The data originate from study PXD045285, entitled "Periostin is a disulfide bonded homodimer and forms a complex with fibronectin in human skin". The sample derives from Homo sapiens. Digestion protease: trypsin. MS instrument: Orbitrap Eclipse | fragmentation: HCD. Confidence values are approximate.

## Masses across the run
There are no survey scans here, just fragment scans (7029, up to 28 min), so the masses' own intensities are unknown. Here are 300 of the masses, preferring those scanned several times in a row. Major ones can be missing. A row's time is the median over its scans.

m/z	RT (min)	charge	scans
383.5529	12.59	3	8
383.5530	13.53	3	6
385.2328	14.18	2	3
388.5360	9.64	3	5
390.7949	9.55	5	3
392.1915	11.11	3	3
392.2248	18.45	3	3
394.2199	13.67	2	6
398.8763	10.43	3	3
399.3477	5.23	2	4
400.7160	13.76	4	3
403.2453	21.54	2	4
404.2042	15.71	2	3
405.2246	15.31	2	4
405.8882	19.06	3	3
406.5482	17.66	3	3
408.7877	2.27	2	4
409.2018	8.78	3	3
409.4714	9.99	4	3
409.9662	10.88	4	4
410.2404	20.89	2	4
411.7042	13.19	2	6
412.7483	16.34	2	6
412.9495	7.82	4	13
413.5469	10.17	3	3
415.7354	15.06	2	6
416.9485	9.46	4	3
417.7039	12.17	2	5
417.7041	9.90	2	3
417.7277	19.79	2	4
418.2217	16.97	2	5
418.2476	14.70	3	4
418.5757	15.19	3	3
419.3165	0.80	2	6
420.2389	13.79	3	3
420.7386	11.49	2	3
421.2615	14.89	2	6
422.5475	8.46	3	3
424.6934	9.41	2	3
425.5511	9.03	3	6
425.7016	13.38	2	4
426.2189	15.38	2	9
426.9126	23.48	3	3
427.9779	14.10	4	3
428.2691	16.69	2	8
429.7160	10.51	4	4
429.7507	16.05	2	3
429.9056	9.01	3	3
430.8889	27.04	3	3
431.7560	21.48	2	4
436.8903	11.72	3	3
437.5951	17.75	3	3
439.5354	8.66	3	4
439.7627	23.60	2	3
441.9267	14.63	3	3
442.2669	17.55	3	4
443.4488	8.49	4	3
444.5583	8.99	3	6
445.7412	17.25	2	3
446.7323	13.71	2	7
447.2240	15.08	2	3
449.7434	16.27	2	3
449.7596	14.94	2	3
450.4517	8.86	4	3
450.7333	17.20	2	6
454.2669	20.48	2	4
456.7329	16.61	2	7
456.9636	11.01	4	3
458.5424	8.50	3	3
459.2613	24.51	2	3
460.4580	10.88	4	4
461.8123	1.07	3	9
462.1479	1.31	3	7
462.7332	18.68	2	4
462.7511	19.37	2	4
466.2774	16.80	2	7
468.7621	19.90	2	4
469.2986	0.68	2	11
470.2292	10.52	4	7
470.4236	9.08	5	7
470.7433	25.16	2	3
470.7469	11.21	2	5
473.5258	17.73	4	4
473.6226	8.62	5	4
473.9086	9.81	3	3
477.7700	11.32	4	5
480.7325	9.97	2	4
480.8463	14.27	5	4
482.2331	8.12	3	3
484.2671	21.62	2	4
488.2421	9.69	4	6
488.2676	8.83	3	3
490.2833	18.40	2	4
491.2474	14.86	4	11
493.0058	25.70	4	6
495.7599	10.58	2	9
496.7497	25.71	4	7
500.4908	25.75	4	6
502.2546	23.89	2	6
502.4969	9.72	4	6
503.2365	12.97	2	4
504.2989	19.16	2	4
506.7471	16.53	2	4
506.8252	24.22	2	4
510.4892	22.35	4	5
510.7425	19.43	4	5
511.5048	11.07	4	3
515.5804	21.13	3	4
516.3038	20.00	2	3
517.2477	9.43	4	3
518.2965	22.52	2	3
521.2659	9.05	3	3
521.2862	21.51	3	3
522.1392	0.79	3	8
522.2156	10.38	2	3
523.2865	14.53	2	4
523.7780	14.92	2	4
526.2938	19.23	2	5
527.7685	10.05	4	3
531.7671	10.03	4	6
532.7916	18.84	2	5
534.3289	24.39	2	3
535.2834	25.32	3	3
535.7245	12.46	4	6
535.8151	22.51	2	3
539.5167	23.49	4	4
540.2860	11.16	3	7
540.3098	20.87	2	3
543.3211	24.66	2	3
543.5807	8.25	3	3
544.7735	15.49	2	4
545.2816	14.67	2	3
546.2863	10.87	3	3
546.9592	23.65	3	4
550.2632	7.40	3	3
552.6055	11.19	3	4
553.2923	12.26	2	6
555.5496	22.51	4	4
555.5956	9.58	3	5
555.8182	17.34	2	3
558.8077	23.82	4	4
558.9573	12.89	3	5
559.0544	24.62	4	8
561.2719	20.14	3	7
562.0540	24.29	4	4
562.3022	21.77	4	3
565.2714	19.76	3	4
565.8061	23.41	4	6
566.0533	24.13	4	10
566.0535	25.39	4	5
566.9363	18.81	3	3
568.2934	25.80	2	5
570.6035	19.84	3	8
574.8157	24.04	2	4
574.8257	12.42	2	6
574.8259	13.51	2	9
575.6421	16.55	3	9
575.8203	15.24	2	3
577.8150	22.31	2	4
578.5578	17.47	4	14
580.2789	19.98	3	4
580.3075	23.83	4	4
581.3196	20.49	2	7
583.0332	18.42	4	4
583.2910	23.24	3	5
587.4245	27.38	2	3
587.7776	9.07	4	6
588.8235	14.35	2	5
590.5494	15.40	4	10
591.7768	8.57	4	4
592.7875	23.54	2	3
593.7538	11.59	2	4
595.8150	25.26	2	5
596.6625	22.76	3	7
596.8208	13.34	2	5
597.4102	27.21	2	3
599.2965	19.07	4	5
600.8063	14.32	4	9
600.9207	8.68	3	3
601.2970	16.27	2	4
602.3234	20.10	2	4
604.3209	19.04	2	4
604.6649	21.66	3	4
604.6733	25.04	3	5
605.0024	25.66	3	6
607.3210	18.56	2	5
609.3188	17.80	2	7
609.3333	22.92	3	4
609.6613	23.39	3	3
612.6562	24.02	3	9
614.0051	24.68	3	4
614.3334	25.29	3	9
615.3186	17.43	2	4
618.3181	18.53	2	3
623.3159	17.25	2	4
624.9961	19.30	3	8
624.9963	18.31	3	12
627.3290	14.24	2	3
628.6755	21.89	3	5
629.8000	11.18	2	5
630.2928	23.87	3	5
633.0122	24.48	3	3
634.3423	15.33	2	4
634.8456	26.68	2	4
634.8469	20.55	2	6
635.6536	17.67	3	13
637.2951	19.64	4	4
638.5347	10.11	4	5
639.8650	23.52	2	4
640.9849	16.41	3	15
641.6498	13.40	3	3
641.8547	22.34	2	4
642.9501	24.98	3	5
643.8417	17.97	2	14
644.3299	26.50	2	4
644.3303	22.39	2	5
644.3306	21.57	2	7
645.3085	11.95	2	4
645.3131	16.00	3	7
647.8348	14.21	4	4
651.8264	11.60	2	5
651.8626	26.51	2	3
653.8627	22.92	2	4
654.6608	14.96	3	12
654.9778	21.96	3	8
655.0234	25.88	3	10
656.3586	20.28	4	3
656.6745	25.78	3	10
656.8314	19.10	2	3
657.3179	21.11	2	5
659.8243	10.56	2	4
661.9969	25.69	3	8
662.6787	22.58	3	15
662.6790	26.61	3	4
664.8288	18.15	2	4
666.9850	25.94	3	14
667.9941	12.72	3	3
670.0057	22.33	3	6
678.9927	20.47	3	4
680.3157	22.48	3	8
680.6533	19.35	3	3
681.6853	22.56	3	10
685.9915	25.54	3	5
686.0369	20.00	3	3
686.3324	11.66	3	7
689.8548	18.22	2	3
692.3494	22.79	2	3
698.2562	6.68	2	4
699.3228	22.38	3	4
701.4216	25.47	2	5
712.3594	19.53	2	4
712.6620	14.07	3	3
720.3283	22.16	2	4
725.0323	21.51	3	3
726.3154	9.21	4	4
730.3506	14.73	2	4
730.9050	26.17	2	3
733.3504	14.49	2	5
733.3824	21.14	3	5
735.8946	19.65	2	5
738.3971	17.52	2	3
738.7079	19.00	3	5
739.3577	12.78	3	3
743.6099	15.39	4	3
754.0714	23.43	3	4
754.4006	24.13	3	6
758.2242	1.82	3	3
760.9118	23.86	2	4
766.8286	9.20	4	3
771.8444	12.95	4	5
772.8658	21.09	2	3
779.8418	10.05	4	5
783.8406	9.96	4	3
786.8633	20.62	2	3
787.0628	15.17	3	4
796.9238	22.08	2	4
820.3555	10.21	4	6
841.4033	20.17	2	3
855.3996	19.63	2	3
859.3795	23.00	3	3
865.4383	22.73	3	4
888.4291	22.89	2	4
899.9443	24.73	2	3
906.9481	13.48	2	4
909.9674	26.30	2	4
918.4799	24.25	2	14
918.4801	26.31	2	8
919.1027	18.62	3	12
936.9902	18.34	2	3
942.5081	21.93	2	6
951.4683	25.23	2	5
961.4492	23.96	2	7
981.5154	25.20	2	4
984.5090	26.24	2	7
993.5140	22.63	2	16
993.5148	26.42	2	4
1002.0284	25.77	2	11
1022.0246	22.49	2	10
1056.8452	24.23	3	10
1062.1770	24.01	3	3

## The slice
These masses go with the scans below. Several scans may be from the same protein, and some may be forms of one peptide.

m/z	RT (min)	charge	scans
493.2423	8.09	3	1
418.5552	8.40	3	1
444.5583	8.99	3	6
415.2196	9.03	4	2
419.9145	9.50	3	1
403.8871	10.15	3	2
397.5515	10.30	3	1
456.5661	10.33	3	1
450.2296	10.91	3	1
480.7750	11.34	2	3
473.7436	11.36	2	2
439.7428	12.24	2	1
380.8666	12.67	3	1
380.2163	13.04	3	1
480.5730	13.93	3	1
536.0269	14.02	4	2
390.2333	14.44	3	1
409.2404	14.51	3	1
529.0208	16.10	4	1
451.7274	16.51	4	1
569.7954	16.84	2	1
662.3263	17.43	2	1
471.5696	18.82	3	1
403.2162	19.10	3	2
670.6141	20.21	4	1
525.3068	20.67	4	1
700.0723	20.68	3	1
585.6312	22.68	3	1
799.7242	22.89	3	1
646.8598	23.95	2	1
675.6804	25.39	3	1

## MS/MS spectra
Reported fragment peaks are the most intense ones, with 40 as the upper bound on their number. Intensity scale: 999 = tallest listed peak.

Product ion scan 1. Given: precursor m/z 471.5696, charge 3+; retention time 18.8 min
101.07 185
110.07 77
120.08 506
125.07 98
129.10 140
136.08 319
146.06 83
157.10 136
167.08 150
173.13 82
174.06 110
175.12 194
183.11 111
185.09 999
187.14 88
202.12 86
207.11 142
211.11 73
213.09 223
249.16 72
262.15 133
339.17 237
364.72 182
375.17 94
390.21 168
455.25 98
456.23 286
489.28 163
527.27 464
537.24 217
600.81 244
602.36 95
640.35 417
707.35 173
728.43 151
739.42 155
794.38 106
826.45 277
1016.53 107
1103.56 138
Ion assignments: 110.07 = imm. H, 175.12 = y1+, 185.09 = a2+, 213.09 = b2+, 262.15 = y2+, 375.17 = internal-PSW(+3.99), 456.23 = y4+, 527.27 = y5+, 600.81 = y11++, 640.35 = y6+, 739.42 = y7+, 826.45 = y8+, 1016.53 = y9+, 1103.56 = y10+
Top hit: DPPSW(+3.99)SVLAGHSR
Estimated probability: 0.90
From: Talin-1 (TLN1, Q9Y490)

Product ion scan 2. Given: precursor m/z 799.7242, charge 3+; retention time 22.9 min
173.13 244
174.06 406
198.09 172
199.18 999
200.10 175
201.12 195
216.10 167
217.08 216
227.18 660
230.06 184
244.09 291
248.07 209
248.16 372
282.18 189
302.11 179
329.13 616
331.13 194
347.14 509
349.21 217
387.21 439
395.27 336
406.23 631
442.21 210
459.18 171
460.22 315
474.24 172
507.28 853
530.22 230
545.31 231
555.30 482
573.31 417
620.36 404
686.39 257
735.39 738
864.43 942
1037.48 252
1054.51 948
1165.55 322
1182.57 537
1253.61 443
Ion assignments: 198.09 = internal-GGT-H2O, 199.18 = a2+, 200.10 = internal-QA, 216.10 = internal-GGT, 217.08 = internal-TD, 227.18 = b2+, 230.06 = internal-C(+57.02)S-H2O, 244.09 = internal-DQ, 248.07 = internal-C(+57.02)S, 248.16 = y2+, 329.13 = internal-C(+57.02)SV-H2O, 331.13 = internal-GGTD, 347.14 = internal-C(+57.02)SV, 349.21 = y3+, 387.21 = b3+, 406.23 = y4+, 460.22 = internal-LC(+57.02)SV, 474.24 = b4+, 507.28 = y5+, 545.31 = a5+, 555.30 = b5-H2O+, 573.31 = b5+, 620.36 = y6+, 686.39 = b6+, 735.39 = y7+, 864.43 = y8+, 1037.48 = y9-NH3+, 1054.51 = y9+, 1165.55 = y10-NH3+, 1182.57 = y10+, 1253.61 = y11+
Top hit: LLC(+57.02)SVIGGTDQAQW(+3.99)EDITGTTK
Estimated probability: 0.90
From: Ankyrin-1 (ANK1, P16157)

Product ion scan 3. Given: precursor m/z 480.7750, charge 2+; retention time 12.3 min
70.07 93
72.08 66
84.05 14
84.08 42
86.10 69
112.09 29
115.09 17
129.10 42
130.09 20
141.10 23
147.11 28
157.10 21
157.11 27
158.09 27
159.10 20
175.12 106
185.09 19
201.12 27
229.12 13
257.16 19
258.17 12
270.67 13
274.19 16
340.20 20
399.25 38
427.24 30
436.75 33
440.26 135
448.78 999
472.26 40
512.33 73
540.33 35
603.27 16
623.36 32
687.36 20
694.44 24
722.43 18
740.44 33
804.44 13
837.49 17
Ion assignments: 72.08 = imm. V, 86.10 = imm. L/I, 112.09 = imm. R-NH3, 157.11 = y1-H2O+, 158.09 = y1-NH3+, 175.12 = y1+, 257.16 = y2-NH3+, 270.67 = b5++, 274.19 = y2+, 399.25 = a4+, 427.24 = b4+, 448.78 = parent-CH4SO++, 472.26 = parent-NH3++, 512.33 = a5+, 540.33 = b5+, 623.36 = b6-CH4SO+, 687.36 = b6+, 722.43 = b7-CH4SO+, 740.44 = y7-CH4SO+, 804.44 = y7+
Top hit: RGNVIM(+15.99)VR
Estimated probability: 0.99
From: Ankyrin-1 (ANK1, P16157)

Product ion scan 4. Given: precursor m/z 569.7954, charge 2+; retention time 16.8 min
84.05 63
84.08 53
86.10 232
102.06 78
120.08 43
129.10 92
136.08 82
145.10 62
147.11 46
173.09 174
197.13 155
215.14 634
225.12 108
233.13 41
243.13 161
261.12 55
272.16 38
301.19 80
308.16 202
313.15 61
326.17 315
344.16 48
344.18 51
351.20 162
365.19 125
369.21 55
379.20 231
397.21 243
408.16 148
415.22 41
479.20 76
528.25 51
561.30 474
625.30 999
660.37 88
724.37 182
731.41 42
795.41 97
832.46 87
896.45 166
Ion assignments: 84.05 = imm. E-H2O, 84.08 = imm. K-NH3, 86.10 = imm. L/I, 102.06 = a1+, 129.10 = y1-H2O+, 136.08 = imm. Y, 145.10 = internal-TA-CO, 147.11 = y1+, 173.09 = internal-TA, 197.13 = internal-VP, 215.14 = a2+, 225.12 = b2-H2O+, 233.13 = internal-PY-CO, 243.13 = b2+, 261.12 = internal-PY, 272.16 = internal-TAV, 301.19 = y3-CH4SO+, 313.15 = y5++, 326.17 = b3-H2O+, 344.18 = b3+, 365.19 = y3+, 369.21 = internal-TAVP, 397.21 = b4-H2O+, 408.16 = internal-PYM(+15.99), 415.22 = b4+, 479.20 = internal-PYM(+15.99)A, 528.25 = y4+, 561.30 = y5-CH4SO+, 625.30 = y5+, 660.37 = y6-CH4SO+, 724.37 = y6+, 731.41 = y7-CH4SO+, 795.41 = y7+, 832.46 = y8-CH4SO+, 896.45 = y8+
Top hit: ELTAVPYM(+15.99)AK
Estimated probability: 0.99
From: Ankyrin-1 (ANK1, P16157)

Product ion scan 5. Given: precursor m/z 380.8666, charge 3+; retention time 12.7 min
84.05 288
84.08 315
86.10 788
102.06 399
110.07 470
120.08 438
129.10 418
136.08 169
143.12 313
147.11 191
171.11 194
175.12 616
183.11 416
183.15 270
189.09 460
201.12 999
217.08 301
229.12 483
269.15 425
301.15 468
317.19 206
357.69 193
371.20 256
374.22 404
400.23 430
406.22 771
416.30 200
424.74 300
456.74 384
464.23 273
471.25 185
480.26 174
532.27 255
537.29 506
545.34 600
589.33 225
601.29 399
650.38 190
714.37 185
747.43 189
Ion assignments: 84.05 = imm. E-H2O, 86.10 = imm. L/I, 102.06 = imm. E, 110.07 = imm. H, 175.12 = y1+, 201.12 = a2+, 229.12 = b2+, 269.15 = y5-CH4SO++, 301.15 = y5++, 317.19 = y3+, 357.69 = y6++, 374.22 = y7-CH4SO++, 400.23 = y4-CH4SO+, 406.22 = y7++, 424.74 = y8-CH4SO++, 456.74 = y8++, 464.23 = y4+, 537.29 = y5-CH4SO+, 601.29 = y5+, 650.38 = y6-CH4SO+, 714.37 = y6+, 747.43 = y7-CH4SO+
Top hit: VETPLHM(+15.99)AAR
Estimated probability: 0.99
From: Ankyrin-1 (ANK1, P16157)

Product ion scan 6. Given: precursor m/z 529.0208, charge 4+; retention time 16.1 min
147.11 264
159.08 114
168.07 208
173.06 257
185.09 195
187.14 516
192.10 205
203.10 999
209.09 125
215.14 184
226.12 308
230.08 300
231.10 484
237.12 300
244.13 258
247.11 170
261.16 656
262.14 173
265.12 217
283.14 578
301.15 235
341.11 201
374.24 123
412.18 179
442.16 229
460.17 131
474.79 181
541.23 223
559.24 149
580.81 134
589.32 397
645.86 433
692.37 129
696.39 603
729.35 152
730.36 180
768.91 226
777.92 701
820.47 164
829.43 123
Ion assignments: 147.11 = y1+, 173.06 = internal-GD, 187.14 = internal-TL-CO, 203.10 = a2+, 215.14 = internal-TL, 230.08 = internal-ND, 231.10 = b2+, 237.12 = internal-YT-CO, 244.13 = y2-NH3+, 247.11 = internal-YT-H2O, 261.16 = y2+, 265.12 = internal-YT, 374.24 = y3+, 442.16 = b5-H2O+, 460.17 = b5+, 474.79 = y7++, 541.23 = b6-H2O+, 559.24 = b6+, 580.81 = y9-NH3++, 589.32 = y9++, 645.86 = y10++, 692.37 = y5+, 696.39 = y11++, 768.91 = y12-H2O++, 777.92 = y12++, 820.47 = y6+
Top hit: TEGDGVYTLNDKKQW(+3.99)INK
Estimated probability: 0.85
From: Haptoglobin (HP, P00738) (or a close relative)

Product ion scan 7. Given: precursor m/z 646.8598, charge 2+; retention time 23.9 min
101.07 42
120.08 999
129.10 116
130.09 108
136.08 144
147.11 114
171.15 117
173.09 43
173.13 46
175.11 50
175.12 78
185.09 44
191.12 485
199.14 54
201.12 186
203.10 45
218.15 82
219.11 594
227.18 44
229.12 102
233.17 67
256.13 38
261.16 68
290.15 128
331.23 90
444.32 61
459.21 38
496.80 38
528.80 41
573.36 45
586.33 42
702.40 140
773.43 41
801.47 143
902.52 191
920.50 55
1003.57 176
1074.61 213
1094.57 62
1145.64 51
Ion assignments: 120.08 = imm. F, 129.10 = y1-H2O+, 130.09 = y1-NH3+, 147.11 = y1+, 173.09 = internal-AT, 175.11 = internal-TT-CO, 185.09 = internal-TT-H2O, 191.12 = a2+, 201.12 = y2-NH3+, 203.10 = internal-TT, 218.15 = y2+, 219.11 = b2+, 227.18 = internal-IL, 229.12 = internal-VE, 290.15 = b3+, 331.23 = y3+, 444.32 = y4+, 459.21 = internal-TVEE, 528.80 = y10-H2O++, 573.36 = y5+, 702.40 = y6+, 801.47 = y7+, 902.52 = y8+, 1003.57 = y9+, 1074.61 = y10+, 1145.64 = y11+
Top hit: FAATTVEEILAK
Estimated probability: 0.99
From: 182 kDa tankyrase-1-binding protein (TNKS1BP1, Q9C0C2)

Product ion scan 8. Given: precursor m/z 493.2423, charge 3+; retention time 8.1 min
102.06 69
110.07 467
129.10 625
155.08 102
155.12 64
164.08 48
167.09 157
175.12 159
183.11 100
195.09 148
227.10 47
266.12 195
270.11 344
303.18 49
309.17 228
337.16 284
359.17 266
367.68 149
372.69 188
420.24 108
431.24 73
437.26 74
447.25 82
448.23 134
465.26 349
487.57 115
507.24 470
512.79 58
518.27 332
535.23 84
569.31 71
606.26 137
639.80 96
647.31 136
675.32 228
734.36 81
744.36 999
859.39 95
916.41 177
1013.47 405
Ion assignments: 102.06 = imm. E, 110.07 = imm. H, 155.08 = internal-PG, 167.09 = internal-GH-CO, 175.12 = y1+, 183.11 = b2-NH3+, 195.09 = internal-GH, 227.10 = internal-PE, 266.12 = internal-AGH, 270.11 = internal-PGD, 303.18 = y2+, 337.16 = internal-AAGH, 359.17 = b8-NH3++, 367.68 = b8++, 372.69 = y6++, 431.24 = y3+, 437.26 = a5+, 447.25 = b5-H2O+, 448.23 = b5-NH3+, 465.26 = b5+, 487.57 = parent-NH3+++, 507.24 = y9++, 518.27 = y4+, 639.80 = y12++, 647.31 = y5+, 675.32 = y13++, 734.36 = b8+, 744.36 = y6+, 859.39 = y7+, 916.41 = y8+, 1013.47 = y9+
Top hit: KAAGHPGDPESQQR
Estimated probability: 0.99
From: Talin-1 (TLN1, Q9Y490)

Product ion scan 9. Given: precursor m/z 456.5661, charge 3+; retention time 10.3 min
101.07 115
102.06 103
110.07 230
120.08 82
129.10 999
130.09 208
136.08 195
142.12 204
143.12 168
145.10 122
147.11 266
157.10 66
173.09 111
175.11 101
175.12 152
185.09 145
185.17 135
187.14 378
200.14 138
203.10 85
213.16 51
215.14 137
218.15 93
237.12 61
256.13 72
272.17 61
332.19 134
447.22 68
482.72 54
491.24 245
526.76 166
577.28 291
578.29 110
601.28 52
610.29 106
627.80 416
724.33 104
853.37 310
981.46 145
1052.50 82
Ion assignments: 102.06 = imm. E, 129.10 = y1-H2O+, 130.09 = y1-NH3+, 136.08 = imm. Y, 145.10 = internal-TA-CO, 147.11 = y1+, 173.09 = internal-TA, 175.11 = internal-TT-CO, 185.09 = internal-TT-H2O, 187.14 = a2+, 200.14 = y2-H2O+, 203.10 = internal-TT, 215.14 = b2+, 218.15 = y2+, 332.19 = y3+, 447.22 = y4+, 482.72 = y8-NH3++, 491.24 = y8++, 526.76 = y9++, 577.28 = y10++, 610.29 = y5+, 627.80 = y11++, 724.33 = y6+, 853.37 = y7+, 981.46 = y8+, 1052.50 = y9+
Top hit: ITTAKENYDNAK
Estimated probability: 0.99
From: Attractin (ATRN, O75882)

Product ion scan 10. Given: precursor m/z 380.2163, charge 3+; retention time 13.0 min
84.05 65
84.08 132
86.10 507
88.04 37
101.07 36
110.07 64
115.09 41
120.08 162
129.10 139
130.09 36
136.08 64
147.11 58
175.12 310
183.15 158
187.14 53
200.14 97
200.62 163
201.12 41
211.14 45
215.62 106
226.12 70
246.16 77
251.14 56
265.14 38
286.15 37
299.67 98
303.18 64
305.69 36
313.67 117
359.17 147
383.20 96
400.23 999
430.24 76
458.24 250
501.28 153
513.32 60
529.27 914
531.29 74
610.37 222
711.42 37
Ion assignments: 84.05 = imm. Q-NH3, 86.10 = imm. L/I, 88.04 = imm. D, 101.07 = imm. Q, 175.12 = y1+, 183.15 = internal-PL-CO, 200.62 = y3++, 211.14 = internal-PL, 226.12 = internal-PQ, 265.14 = b5++, 286.15 = y2-NH3+, 303.18 = y2+, 305.69 = y5++, 313.67 = b6++, 359.17 = b3+, 383.20 = y3-NH3+, 400.23 = y3+, 430.24 = a4+, 458.24 = b4+, 501.28 = a5+, 513.32 = y4+, 529.27 = b5+, 610.37 = y5+
Top hit: SRDVAPLPQR
Estimated probability: 0.99
From: Envoplakin (EVPL, Q92817)

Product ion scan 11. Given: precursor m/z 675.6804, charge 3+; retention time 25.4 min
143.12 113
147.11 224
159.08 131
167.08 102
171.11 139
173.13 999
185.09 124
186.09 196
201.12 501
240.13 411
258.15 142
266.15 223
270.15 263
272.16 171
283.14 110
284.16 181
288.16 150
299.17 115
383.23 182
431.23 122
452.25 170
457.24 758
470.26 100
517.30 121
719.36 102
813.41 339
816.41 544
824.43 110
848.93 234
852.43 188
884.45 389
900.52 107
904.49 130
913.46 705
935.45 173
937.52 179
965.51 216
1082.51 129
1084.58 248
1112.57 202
Ion assignments: none made
Top hit: unassigned

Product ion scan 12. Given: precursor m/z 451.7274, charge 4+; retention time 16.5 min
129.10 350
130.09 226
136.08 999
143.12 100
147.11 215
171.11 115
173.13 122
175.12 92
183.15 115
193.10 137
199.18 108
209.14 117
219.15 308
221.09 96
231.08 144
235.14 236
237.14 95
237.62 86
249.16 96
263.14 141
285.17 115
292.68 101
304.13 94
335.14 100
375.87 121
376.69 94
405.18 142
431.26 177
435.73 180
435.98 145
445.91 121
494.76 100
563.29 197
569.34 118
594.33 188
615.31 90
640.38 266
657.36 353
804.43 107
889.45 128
Ion assignments: 129.10 = y1-H2O+, 130.09 = y1-NH3+, 136.08 = imm. Y, 147.11 = y1+, 304.13 = b3-CH4SO+, 335.14 = internal-YGN, 375.87 = y10+++, 405.18 = b4-CH4SO+, 431.26 = y4+, 435.73 = parent-CH4SO++++, 435.98 = parent-CH4SO++++ iso1, 445.91 = y12+++, 494.76 = y9++, 563.29 = y10++, 594.33 = y5+, 615.31 = b6-CH4SO+, 889.45 = y8+
Top hit: M(+15.99)GYTPLHVASHYGNIK
Estimated probability: 0.90
From: Ankyrin-1 (ANK1, P16157)

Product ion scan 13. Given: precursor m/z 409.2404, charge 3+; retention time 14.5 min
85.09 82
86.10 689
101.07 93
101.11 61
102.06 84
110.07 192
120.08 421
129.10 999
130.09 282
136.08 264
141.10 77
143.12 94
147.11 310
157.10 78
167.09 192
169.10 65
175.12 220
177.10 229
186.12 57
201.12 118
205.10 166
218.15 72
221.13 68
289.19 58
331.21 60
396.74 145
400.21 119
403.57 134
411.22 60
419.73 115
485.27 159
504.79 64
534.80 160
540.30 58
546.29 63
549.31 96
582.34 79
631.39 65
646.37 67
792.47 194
Ion assignments: 86.10 = imm. L/I, 101.11 = a1+, 110.07 = imm. H, 120.08 = imm. F, 129.10 = y1-H2O+, 130.09 = y1-NH3+, 147.11 = y1+, 169.10 = b2-NH3+, 177.10 = internal-GF-CO, 186.12 = b2+, 201.12 = y2-NH3+, 205.10 = internal-GF, 218.15 = y2+, 289.19 = y3+, 396.74 = y7++, 403.57 = parent-NH3+++, 411.22 = b7-NH3++, 419.73 = b7++, 504.79 = b9++, 540.30 = b10++, 549.31 = y10++, 582.34 = y5+, 646.37 = internal-PLH(+57.02)VAA, 792.47 = y7+
Top hit: KGFTPLH(+57.02)VAAK
Estimated probability: 0.90
From: Ankyrin-1 (ANK1, P16157) (or a close relative)

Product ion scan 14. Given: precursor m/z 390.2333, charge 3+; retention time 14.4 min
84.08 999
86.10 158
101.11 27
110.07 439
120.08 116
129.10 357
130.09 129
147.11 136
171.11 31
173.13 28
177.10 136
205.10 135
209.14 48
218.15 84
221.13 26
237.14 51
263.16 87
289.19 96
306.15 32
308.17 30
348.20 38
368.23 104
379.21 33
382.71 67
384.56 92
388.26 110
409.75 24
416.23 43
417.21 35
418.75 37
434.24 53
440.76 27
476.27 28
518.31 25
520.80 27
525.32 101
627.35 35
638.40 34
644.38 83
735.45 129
Compared with scan 13, the neutral mass is about 57.02 Da lighter. Shared peaks include that scan's y1+, y2+ and y3+. Shifted by that mass, divided by the ion's charge: that scan's b9++ to 476.27, y5+ to 525.32, y7+ to 735.45, y7++ to 368.23, y10++ to 520.80.
Ion assignments: 84.08 = imm. K-NH3, 86.10 = imm. L/I, 101.11 = a1+, 110.07 = imm. H, 120.08 = imm. F, 129.10 = y1-H2O+, 130.09 = y1-NH3+, 147.11 = y1+, 171.11 = internal-VA, 177.10 = internal-GF-CO, 205.10 = internal-GF, 209.14 = internal-HV-CO, 218.15 = y2+, 237.14 = internal-HV, 263.16 = y5++, 289.19 = y3+, 306.15 = internal-GFT, 308.17 = internal-HVA, 348.20 = internal-PLH, 368.23 = y7++, 379.21 = internal-HVAA, 382.71 = b7-NH3++, 384.56 = parent-NH3+++, 388.26 = y4+, 409.75 = y8-H2O++, 416.23 = b4-H2O+, 417.21 = b4-NH3+, 418.75 = y8++, 434.24 = b4+, 440.76 = b8++, 476.27 = b9++, 518.31 = internal-PLHVA, 520.80 = y10++, 525.32 = y5+, 627.35 = b6-NH3+, 638.40 = y6+, 644.38 = b6+, 735.45 = y7+
Top hit: KGFTPLHVAAK
Estimated probability: 0.99
From: Ankyrin-1 (ANK1, P16157) (or a close relative)

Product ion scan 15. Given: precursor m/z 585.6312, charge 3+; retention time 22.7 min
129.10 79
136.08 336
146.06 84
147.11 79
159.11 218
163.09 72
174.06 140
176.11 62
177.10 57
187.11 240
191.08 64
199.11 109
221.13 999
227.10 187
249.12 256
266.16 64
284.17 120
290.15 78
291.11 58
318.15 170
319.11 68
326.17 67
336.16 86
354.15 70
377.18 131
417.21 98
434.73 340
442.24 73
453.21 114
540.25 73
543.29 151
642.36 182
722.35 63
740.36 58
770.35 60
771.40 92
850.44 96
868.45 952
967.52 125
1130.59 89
Ion assignments: 129.10 = y1-H2O+, 136.08 = imm. Y, 147.11 = y1+, 159.11 = internal-SV-CO, 187.11 = internal-SV, 199.11 = internal-PE-CO, 221.13 = a2+, 227.10 = internal-PE, 249.12 = b2+, 266.16 = y2-H2O+, 284.17 = y2+, 290.15 = internal-VW(+3.99), 318.15 = b3-H2O+, 326.17 = internal-VPE, 336.16 = b3+, 354.15 = internal-W(+3.99)Y, 377.18 = internal-SVW(+3.99), 417.21 = b4-H2O+, 434.73 = y8++, 442.24 = y4+, 453.21 = internal-VW(+3.99)Y, 540.25 = internal-SVW(+3.99)Y, 543.29 = y5+, 642.36 = y6+, 770.35 = b6-H2O+, 771.40 = y7+, 850.44 = y8-H2O+, 868.45 = y8+, 967.52 = y9+, 1130.59 = y10+
Top hit: TFSVW(+3.99)YVPEVTGTHK
Estimated probability: 0.90
From: Filamin-A (FLNA, P21333)

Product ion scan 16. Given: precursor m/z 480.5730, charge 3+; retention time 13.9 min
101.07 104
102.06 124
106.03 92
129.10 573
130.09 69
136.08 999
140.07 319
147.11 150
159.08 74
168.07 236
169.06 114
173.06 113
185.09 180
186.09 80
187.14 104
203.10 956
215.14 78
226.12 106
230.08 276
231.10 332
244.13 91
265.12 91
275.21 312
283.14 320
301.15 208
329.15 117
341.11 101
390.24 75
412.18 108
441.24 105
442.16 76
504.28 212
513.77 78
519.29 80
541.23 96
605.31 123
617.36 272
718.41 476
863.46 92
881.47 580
Relative to scan 6, this peptide measures about 673.36 Da lighter. Shared peaks include scan 6's b2+ and y1+. Shifted by that mass, divided by the ion's charge: that scan's y12++ to 441.24 (y7++ here).
Ion assignments: 102.06 = imm. E, 129.10 = y1-H2O+, 130.09 = y1-NH3+, 136.08 = imm. Y, 147.11 = y1+, 173.06 = internal-GD, 187.14 = internal-TL-CO, 203.10 = a2+, 215.14 = internal-TL, 230.08 = internal-ND, 231.10 = b2+, 244.13 = y4-NH3++, 265.12 = internal-YT, 275.21 = y2+, 329.15 = internal-GDGV, 390.24 = y3+, 441.24 = y7++, 442.16 = b5-H2O+, 504.28 = y4+, 519.29 = y9++, 541.23 = b6-H2O+, 605.31 = y11++, 617.36 = y5+, 718.41 = y6+, 863.46 = y7-H2O+, 881.47 = y7+
Top hit: TEGDGVYTLNDKK
Estimated probability: 0.99
From: Haptoglobin (HP, P00738) (or a close relative)

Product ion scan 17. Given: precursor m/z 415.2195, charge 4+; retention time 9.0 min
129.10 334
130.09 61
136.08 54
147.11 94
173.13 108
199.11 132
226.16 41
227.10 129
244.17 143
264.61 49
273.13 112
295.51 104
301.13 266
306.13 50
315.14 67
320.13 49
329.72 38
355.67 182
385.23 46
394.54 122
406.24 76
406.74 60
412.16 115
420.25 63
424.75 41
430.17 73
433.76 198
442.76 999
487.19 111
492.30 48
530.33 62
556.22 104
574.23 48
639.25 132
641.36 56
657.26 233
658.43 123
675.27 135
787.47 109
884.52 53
Ion assignments: 129.10 = y1-H2O+, 130.09 = y1-NH3+, 136.08 = imm. Y, 147.11 = y1+, 199.11 = internal-TP, 226.16 = y2-H2O+, 227.10 = internal-PE, 244.17 = y2+, 273.13 = a2+, 295.51 = y7+++, 301.13 = b2+, 329.72 = y5++, 385.23 = y6-H2O++, 412.16 = b3-H2O+, 430.17 = b3+, 433.76 = y7-H2O++, 442.76 = y7++, 487.19 = b4+, 492.30 = y8++, 530.33 = y4+, 556.22 = b5-H2O+, 574.23 = b5+, 641.36 = internal-PEKK(+57.02)T, 657.26 = b6-H2O+, 658.43 = y5+, 675.27 = b6+, 787.47 = y6+, 884.52 = y7+
Top hit: HYEGSTVPEKK(+57.02)TPK
Estimated probability: 0.70
From: Haptoglobin (HP, P00738), if the peptide is right

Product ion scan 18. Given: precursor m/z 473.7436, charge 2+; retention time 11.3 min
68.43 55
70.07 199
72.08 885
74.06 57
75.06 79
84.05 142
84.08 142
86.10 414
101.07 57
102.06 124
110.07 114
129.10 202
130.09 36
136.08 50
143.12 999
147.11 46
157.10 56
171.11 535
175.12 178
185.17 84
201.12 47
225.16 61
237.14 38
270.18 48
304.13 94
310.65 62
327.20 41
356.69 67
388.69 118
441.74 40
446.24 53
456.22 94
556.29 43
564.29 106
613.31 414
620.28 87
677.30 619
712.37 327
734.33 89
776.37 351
Ion assignments: 70.07 = imm. P, 72.08 = imm. V, 84.05 = imm. Q-NH3, 86.10 = imm. L/I, 101.07 = imm. Q, 129.10 = internal-VG-CO, 143.12 = a2+, 157.10 = internal-VG, 171.11 = b2+, 175.12 = y1+, 270.18 = b3+, 310.65 = y5++, 327.20 = b4+, 388.69 = y7++, 620.28 = y5+, 677.30 = y6+, 776.37 = y7+
Top hit: GIVGM(+31.99)PGQR
Estimated probability: 0.85
From: Collagen alpha-2(V) chain (COL5A2, P05997)

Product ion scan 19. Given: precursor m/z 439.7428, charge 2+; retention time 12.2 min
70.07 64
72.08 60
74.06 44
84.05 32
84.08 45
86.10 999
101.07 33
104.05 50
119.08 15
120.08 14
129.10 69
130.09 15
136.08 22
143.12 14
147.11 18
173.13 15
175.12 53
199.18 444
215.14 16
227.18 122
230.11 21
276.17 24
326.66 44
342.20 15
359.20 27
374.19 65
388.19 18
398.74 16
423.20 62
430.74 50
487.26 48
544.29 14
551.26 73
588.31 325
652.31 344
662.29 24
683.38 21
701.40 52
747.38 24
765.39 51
Ion assignments: 74.06 = imm. T, 84.05 = imm. Q-NH3, 86.10 = imm. L/I, 101.07 = imm. Q, 104.05 = imm. M, 175.12 = y1+, 199.18 = a2+, 215.14 = internal-LT, 227.18 = b2+, 230.11 = internal-TQ, 276.17 = y2+, 326.66 = y5++, 359.20 = y3-CH4SO+, 374.19 = y6-H2O++, 423.20 = y3+, 430.74 = parent-H2O++, 487.26 = y4-CH4SO+, 551.26 = y4+, 588.31 = y5-CH4SO+, 652.31 = y5+, 701.40 = y6-CH4SO+, 747.38 = y6-H2O+, 765.39 = y6+
Top hit: LLTQM(+15.99)TR
Estimated probability: 0.99
From: Envoplakin (EVPL, Q92817)

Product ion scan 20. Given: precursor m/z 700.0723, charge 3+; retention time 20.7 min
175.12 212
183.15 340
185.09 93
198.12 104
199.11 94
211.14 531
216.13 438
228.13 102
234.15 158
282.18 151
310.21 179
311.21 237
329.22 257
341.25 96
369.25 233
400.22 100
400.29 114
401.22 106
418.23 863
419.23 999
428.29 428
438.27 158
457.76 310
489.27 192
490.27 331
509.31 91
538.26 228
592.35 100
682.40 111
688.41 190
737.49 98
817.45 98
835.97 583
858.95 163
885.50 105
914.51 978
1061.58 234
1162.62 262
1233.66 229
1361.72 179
Ion assignments: 175.12 = y1+, 183.15 = internal-PL-CO, 198.12 = b2-H2O+, 199.11 = b2-NH3+, 211.14 = internal-PL, 216.13 = b2+, 228.13 = internal-VQ, 310.21 = internal-LVP, 311.21 = b3-H2O+, 329.22 = b3+, 341.25 = internal-KLV, 369.25 = b7++, 400.22 = internal-VQAT, 400.29 = a4+, 428.29 = b4+, 438.27 = internal-PLVQ, 457.76 = y8++, 509.31 = internal-PLVQA, 688.41 = y6+, 737.49 = b7+, 817.45 = y7+, 835.97 = y15++, 885.50 = y16++, 914.51 = y8+, 1061.58 = y9+, 1162.62 = y10+, 1233.66 = y11+, 1361.72 = y12+
Top hit: SKLVPLVQATFPENAVTKR
Estimated probability: 0.99
From: Ankyrin-1 (ANK1, P16157)

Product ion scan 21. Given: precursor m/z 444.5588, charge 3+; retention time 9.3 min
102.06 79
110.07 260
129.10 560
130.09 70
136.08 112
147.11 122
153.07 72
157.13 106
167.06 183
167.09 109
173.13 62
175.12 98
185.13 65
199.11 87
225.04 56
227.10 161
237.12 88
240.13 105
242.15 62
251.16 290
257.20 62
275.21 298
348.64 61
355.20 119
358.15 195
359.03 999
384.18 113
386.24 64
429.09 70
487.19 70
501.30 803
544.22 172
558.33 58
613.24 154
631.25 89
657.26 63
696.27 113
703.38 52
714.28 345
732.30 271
Ion assignments: 102.06 = imm. E, 110.07 = imm. H, 129.10 = y1-H2O+, 130.09 = y1-NH3+, 136.08 = imm. Y, 147.11 = y1+, 167.09 = a1+, 199.11 = internal-PE-CO, 227.10 = internal-PE, 242.15 = y4-H2O++, 251.16 = y4++, 257.20 = y2-H2O+, 275.21 = y2+, 355.20 = internal-PEK, 358.15 = b2+, 386.24 = y3-H2O+, 487.19 = b3+, 501.30 = y4+, 544.22 = b4+, 613.24 = b5-H2O+, 631.25 = b5+, 714.28 = b6-H2O+, 732.30 = b6+
Top hit: H(+57.02)YEGSTVPEKK
Estimated probability: 0.55
Also possible: (+57.02)-HYEGSTVPEKK, 0.15
Same sequence; the site is what is uncertain.
From: Haptoglobin (HP, P00738), if the peptide is right

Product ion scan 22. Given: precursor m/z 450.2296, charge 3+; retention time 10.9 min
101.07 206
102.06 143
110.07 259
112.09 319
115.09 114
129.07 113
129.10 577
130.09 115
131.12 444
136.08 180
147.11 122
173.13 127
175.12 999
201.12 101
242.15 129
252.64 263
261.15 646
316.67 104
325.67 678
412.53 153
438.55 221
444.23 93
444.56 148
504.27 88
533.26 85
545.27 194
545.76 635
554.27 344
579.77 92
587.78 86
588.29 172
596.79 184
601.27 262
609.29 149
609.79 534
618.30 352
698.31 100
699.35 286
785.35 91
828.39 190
Ion assignments: 101.07 = imm. Q, 102.06 = imm. E, 112.09 = imm. R-NH3, 175.12 = y1+, 242.15 = b2+, 252.64 = y3-NH3++, 261.15 = y3++, 316.67 = y4-H2O++, 325.67 = y4++, 412.53 = y9+++, 444.23 = parent-H2O+++, 444.56 = parent-NH3+++, 504.27 = y3-NH3+, 545.27 = y8-H2O++, 545.76 = y8-NH3++, 554.27 = y8++, 587.78 = b9++, 609.29 = y9-H2O++, 609.79 = y9-NH3++, 618.30 = y9++, 699.35 = b6+, 828.39 = b7+
Top hit: LQGERDEW(+3.99)RR
Estimated probability: 0.90
From: Envoplakin (EVPL, Q92817)

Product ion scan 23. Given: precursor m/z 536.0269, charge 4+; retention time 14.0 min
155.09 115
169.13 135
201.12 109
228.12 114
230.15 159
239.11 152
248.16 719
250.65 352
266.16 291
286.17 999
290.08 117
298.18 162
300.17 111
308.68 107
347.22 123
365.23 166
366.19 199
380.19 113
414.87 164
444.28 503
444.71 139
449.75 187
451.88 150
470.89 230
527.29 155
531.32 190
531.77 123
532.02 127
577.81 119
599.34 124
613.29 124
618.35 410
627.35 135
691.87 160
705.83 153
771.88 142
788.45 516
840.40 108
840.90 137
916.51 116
Ion assignments: 201.12 = internal-VT, 230.15 = y2-H2O+, 239.11 = internal-TH, 248.16 = y2+, 266.16 = b2+, 290.08 = internal-C(+57.02)E, 298.18 = internal-PVT, 300.17 = b5++, 347.22 = b3-H2O+, 365.23 = b3+, 380.19 = b6++, 444.28 = y4+, 444.71 = b7++, 449.75 = y9-H2O++, 451.88 = b11+++, 470.89 = b12+++, 527.29 = y10++, 531.32 = y5+, 531.77 = parent-NH3++++, 532.02 = parent-NH3++++ iso1, 577.81 = y11++, 599.34 = b5+, 613.29 = b10++, 618.35 = y6+, 627.35 = y12++, 691.87 = y13++, 705.83 = b12++, 771.88 = y14++, 788.45 = y8+, 840.40 = b15-H2O++, 840.90 = b15-NH3++, 916.51 = y9+
Top hit: HKVYAC(+57.02)EVTHQGLSSPVTK
Estimated probability: 0.99
From: Immunoglobulin kappa light chain (P0DOX7) (or a close relative)

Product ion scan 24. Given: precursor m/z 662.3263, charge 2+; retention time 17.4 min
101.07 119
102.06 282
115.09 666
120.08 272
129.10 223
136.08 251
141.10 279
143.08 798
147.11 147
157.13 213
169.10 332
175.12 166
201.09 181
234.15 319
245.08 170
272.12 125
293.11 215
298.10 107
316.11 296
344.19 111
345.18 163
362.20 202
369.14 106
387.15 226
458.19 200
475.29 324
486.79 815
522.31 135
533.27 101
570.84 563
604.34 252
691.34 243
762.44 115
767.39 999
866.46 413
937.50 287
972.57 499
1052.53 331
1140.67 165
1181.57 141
Ion assignments: 101.07 = imm. Q, 102.06 = imm. E, 115.09 = a2+, 129.10 = y1-H2O+, 136.08 = imm. Y, 143.08 = b2+, 147.11 = y1+, 201.09 = internal-AE, 234.15 = y2+, 245.08 = internal-ED, 272.12 = b3+, 293.11 = internal-YE, 298.10 = internal-AED-H2O, 316.11 = internal-AED, 344.19 = y3-H2O+, 345.18 = y3-NH3+, 362.20 = y3+, 369.14 = b4-H2O+, 387.15 = b4+, 458.19 = b5+, 475.29 = y4+, 604.34 = y5+, 767.39 = y6+, 866.46 = y7+, 937.50 = y8+, 1052.53 = y9+, 1181.57 = y10+
Top hit: AAEDAVYELQSK
Estimated probability: 0.99
From: Envoplakin (EVPL, Q92817)

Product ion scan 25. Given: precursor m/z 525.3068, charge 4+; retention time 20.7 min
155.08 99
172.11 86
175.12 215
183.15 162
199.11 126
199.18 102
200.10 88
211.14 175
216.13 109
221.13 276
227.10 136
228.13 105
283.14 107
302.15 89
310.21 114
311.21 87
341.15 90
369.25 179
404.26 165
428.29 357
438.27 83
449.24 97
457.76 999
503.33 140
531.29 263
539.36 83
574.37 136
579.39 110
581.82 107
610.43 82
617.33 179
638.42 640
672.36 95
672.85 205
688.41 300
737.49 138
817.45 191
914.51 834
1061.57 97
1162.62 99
Same neutral mass as scan 20, at another charge and at about the same time. The peaks in common include scan 20's b7++, y1+, y6+, y7+, y8+, y8++, y9+ and y10+.
Ion assignments: 172.11 = internal-QA-CO, 175.12 = y1+, 183.15 = internal-PL-CO, 199.11 = b2-NH3+, 200.10 = internal-QA, 211.14 = internal-PL, 216.13 = b2+, 227.10 = internal-PE, 228.13 = internal-VQ, 310.21 = internal-LVP, 311.21 = b3-H2O+, 341.15 = internal-PEN, 369.25 = b7++, 404.26 = y3+, 428.29 = b4+, 438.27 = internal-PLVQ, 449.24 = y8-NH3++, 457.76 = y8++, 503.33 = y4+, 531.29 = y9++, 574.37 = y5+, 581.82 = y10++, 610.43 = a6+, 617.33 = y11++, 638.42 = b6+, 672.36 = y12-H2O++, 672.85 = y12-NH3++, 688.41 = y6+, 737.49 = b7+, 817.45 = y7+, 914.51 = y8+, 1061.57 = y9+, 1162.62 = y10+
Top hit: SKLVPLVQATFPENAVTKR
Estimated probability: 0.99
From: Ankyrin-1 (ANK1, P16157)

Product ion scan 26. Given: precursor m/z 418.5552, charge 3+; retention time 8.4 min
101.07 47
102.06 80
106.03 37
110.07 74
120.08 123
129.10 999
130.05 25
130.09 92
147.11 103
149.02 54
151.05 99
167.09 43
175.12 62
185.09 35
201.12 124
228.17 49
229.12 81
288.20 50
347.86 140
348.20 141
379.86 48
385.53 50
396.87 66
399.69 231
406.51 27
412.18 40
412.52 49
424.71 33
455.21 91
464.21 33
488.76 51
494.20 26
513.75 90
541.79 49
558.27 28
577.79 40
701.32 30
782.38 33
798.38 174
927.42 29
Ion assignments: 102.06 = imm. E, 110.07 = imm. H, 129.10 = y1-H2O+, 130.09 = y1-NH3+, 147.11 = y1+, 228.17 = b2+, 385.53 = y10+++, 399.69 = y7++, 455.21 = y8-H2O++, 464.21 = y8++, 494.20 = internal-PSH(+57.02)D, 513.75 = y9++, 577.79 = y10++, 701.32 = y6+, 798.38 = y7+, 927.42 = y8+
Top hit: VKVEPSH(+57.02)DASK
Estimated probability: 0.65
From: Filamin-A (FLNA, P21333), if the peptide is right

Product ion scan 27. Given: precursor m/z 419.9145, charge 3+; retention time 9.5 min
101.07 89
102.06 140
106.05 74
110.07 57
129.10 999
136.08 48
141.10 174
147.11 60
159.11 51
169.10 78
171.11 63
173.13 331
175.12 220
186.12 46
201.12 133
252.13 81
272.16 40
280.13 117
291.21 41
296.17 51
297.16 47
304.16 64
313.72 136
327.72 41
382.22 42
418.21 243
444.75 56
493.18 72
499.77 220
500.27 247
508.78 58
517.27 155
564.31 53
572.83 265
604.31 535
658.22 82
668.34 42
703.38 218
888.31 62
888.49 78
Ion assignments: 101.07 = imm. Q, 102.06 = imm. E, 175.12 = y1+, 304.16 = y2+, 327.72 = b5++, 382.22 = y9+++, 418.21 = y3+, 444.75 = y7++, 499.77 = y8-H2O++, 500.27 = y8-NH3++, 508.78 = y8++, 517.27 = y4+, 564.31 = y9-NH3++, 572.83 = y9++, 604.31 = y5+, 703.38 = y6+, 888.49 = y7+
Top hit: LKQK(+57.02)VSVNER
Estimated probability: 0.90
From: Haptoglobin (HP, P00738)

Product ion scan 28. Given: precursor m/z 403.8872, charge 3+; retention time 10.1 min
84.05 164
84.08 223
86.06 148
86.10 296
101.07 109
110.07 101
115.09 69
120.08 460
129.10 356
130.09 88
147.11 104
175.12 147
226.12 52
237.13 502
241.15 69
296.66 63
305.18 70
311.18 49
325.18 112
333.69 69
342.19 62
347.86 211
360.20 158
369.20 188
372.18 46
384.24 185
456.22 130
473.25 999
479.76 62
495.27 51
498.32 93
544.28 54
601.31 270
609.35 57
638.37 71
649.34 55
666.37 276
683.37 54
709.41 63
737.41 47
Ion assignments: 84.05 = imm. Q-NH3, 86.10 = imm. L/I, 101.07 = imm. Q, 175.12 = y1+, 226.12 = internal-PQ, 237.13 = y4++, 241.15 = b5++, 296.66 = b6-NH3++, 305.18 = b6++, 325.18 = b7-NH3++, 333.69 = b7++, 342.19 = y3-H2O+, 360.20 = y3+, 384.24 = b4+, 456.22 = y4-NH3+, 473.25 = y4+, 544.28 = y5+, 601.31 = y6+, 609.35 = b6+, 638.37 = a7+, 649.34 = b7-NH3+, 666.37 = b7+, 709.41 = a8+, 737.41 = b8+
Top hit: GRLGPQGAP(+15.99)GQR
Estimated probability: 0.75
From: Collagen alpha-2(V) chain (COL5A2, P05997), if the peptide is right

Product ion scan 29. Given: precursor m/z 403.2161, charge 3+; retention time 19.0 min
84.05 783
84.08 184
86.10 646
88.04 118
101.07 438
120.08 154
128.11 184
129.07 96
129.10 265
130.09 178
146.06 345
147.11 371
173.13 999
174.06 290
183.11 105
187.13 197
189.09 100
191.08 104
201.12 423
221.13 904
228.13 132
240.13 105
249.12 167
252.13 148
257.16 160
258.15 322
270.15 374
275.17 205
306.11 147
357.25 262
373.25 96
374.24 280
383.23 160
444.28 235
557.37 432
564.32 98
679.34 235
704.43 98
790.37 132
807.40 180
Ion assignments: 84.05 = imm. Q-NH3, 84.08 = imm. K-NH3, 86.10 = imm. L/I, 88.04 = imm. D, 101.07 = imm. Q, 129.10 = y1-H2O+, 130.09 = y1-NH3+, 147.11 = y1+, 173.13 = a2+, 183.11 = b2-H2O+, 189.09 = internal-TS, 201.12 = b2+, 228.13 = internal-VQ, 257.16 = y2-H2O+, 258.15 = y2-NH3+, 270.15 = b3-H2O+, 275.17 = y2+, 306.11 = internal-DW(+3.99), 374.24 = y3+, 383.23 = b4-H2O+, 564.32 = y4+, 679.34 = y5+, 790.37 = y6-NH3+, 807.40 = y6+
Top hit: VTSIQDW(+3.99)VQK
Estimated probability: 0.90
From: Haptoglobin (HP, P00738)

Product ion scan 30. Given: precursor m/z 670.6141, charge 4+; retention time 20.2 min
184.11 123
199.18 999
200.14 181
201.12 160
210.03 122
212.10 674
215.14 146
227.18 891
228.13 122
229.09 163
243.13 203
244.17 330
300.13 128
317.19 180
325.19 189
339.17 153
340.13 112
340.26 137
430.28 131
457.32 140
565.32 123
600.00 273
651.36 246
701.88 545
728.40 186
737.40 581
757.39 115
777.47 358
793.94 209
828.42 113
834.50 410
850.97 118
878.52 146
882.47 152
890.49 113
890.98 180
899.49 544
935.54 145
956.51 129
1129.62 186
Ion assignments: 184.11 = internal-NP-CO, 199.18 = a2+, 200.14 = internal-NL-CO, 212.10 = internal-NP, 215.14 = internal-LE-CO, 227.18 = b2+, 228.13 = internal-NL, 229.09 = internal-NN, 243.13 = internal-LE, 300.13 = internal-NNA, 317.19 = y3+, 325.19 = internal-PNL, 340.26 = b3+, 430.28 = y4+, 565.32 = y10++, 600.00 = y17+++, 651.36 = y12++, 701.88 = y13++, 728.40 = y14-H2O++, 737.40 = y14++, 793.94 = y15++, 834.50 = y7+, 850.97 = y16++, 882.47 = b8+, 890.49 = y17-H2O++, 890.98 = y17-NH3++, 899.49 = y17++, 935.54 = y8+, 956.51 = y18++, 1129.62 = y10+
Top hit: LLLENNANPNLATTAGHTPLH(+57.02)IAAR
Estimated probability: 0.40
Also possible: LLLENNANPNLATTAGH(+57.02)TPLHIAAR, 0.30
Same sequence; the site is what is uncertain.
From: Ankyrin-1 (ANK1, P16157), if the peptide is right

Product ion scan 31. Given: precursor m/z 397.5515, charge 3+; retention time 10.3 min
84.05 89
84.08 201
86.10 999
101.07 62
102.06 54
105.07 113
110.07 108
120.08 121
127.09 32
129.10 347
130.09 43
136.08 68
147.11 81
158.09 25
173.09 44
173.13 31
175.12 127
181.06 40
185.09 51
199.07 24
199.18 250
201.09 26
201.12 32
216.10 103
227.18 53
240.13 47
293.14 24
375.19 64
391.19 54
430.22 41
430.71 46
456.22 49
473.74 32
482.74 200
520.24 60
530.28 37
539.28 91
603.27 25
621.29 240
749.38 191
Ion assignments: 84.05 = imm. E-H2O, 84.08 = imm. K-NH3, 86.10 = imm. L/I, 101.07 = imm. Q, 102.06 = imm. E, 158.09 = y1-NH3+, 173.13 = internal-LS-CO, 175.12 = y1+, 199.18 = a2+, 201.12 = internal-LS, 216.10 = internal-SQ, 227.18 = b2+, 375.19 = y6++, 391.19 = y3+, 430.22 = y7-H2O++, 430.71 = y7-NH3++, 473.74 = y8-H2O++, 482.74 = y8++, 520.24 = y4+, 530.28 = y9-H2O++, 539.28 = y9++, 603.27 = y5-H2O+, 621.29 = y5+, 749.38 = y6+
Top hit: LLSQKTESER
Estimated probability: 0.99
From: Envoplakin (EVPL, Q92817)

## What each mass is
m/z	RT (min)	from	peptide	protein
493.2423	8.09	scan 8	KAAGHPGDPESQQR	TLN1
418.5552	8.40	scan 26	VKVEPSH(+57.02)DASK (uncertain)	FLNA, if the peptide is right
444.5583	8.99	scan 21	H(+57.02)YEGSTVPEKK (uncertain)	HP, if the peptide is right
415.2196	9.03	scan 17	HYEGSTVPEKK(+57.02)TPK (uncertain)	HP, if the peptide is right
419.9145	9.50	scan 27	LKQK(+57.02)VSVNER	HP
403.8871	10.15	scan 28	GRLGPQGAP(+15.99)GQR (uncertain)	COL5A2, if the peptide is right
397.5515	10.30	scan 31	LLSQKTESER	EVPL
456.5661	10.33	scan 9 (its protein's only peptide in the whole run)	ITTAKENYDNAK	ATRN (rests on one peptide)
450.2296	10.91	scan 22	LQGERDEW(+3.99)RR	EVPL
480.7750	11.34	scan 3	RGNVIM(+15.99)VR	ANK1
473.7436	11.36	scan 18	GIVGM(+31.99)PGQR	COL5A2
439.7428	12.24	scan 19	LLTQM(+15.99)TR	EVPL
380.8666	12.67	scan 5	VETPLHM(+15.99)AAR	ANK1
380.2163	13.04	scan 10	SRDVAPLPQR	EVPL
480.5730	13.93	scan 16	TEGDGVYTLNDKK	HP (or a close relative)
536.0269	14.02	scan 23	HKVYAC(+57.02)EVTHQGLSSPVTK	Immunoglobulin kappa light chain (P0DOX7) (or a close relative)
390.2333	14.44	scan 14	KGFTPLHVAAK	ANK1 (or a close relative)
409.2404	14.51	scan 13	KGFTPLH(+57.02)VAAK	ANK1 (or a close relative)
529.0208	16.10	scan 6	TEGDGVYTLNDKKQW(+3.99)INK	HP (or a close relative)
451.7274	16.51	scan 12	M(+15.99)GYTPLHVASHYGNIK	ANK1
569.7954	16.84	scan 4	ELTAVPYM(+15.99)AK	ANK1
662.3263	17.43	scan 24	AAEDAVYELQSK	EVPL
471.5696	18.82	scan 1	DPPSW(+3.99)SVLAGHSR	TLN1
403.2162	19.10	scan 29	VTSIQDW(+3.99)VQK	HP
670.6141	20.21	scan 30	LLLENNANPNLATTAGHTPLH(+57.02)IAAR (only a guess)	ANK1, if the peptide is right
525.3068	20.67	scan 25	SKLVPLVQATFPENAVTKR	ANK1
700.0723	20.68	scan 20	SKLVPLVQATFPENAVTKR	ANK1
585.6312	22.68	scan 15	TFSVW(+3.99)YVPEVTGTHK	FLNA
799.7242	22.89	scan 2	LLC(+57.02)SVIGGTDQAQW(+3.99)EDITGTTK	ANK1
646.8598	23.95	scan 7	FAATTVEEILAK	TNKS1BP1
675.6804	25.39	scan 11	unknown	-

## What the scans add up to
- Scans 1 and 8: 2 peptides of Talin-1 (TLN1, Q9Y490). These scans cover residues 1171-1184 and 1626-1638 of its 2541 residues.
- Scans 2, 3, 4, 5, 12, 13, 14, 20 and 25: 7 peptides of Ankyrin-1 (ANK1, P16157). These scans cover residues 249-256, 437-446, 535-545, 700-715, 1085-1103, 1172-1193 and 1232-1241 of its 1881 residues. 1 of the peptides could also come from a close relative. Scan 30 may belong here too.
- Scans 6, 16, 27 and 29: 4 peptides of Haptoglobin (HP, P00738). These scans cover residues 60-77, 252-261 and 392-401 of its 406 residues. 2 of the peptides could also come from a close relative. Scans 17 and 21 may belong here too.
- Scans 10, 19, 22, 24 and 31: 5 peptides of Envoplakin (EVPL, Q92817). These scans cover residues 399-408, 527-533, 1294-1303, 1346-1357 and 1619-1628 of its 2033 residues.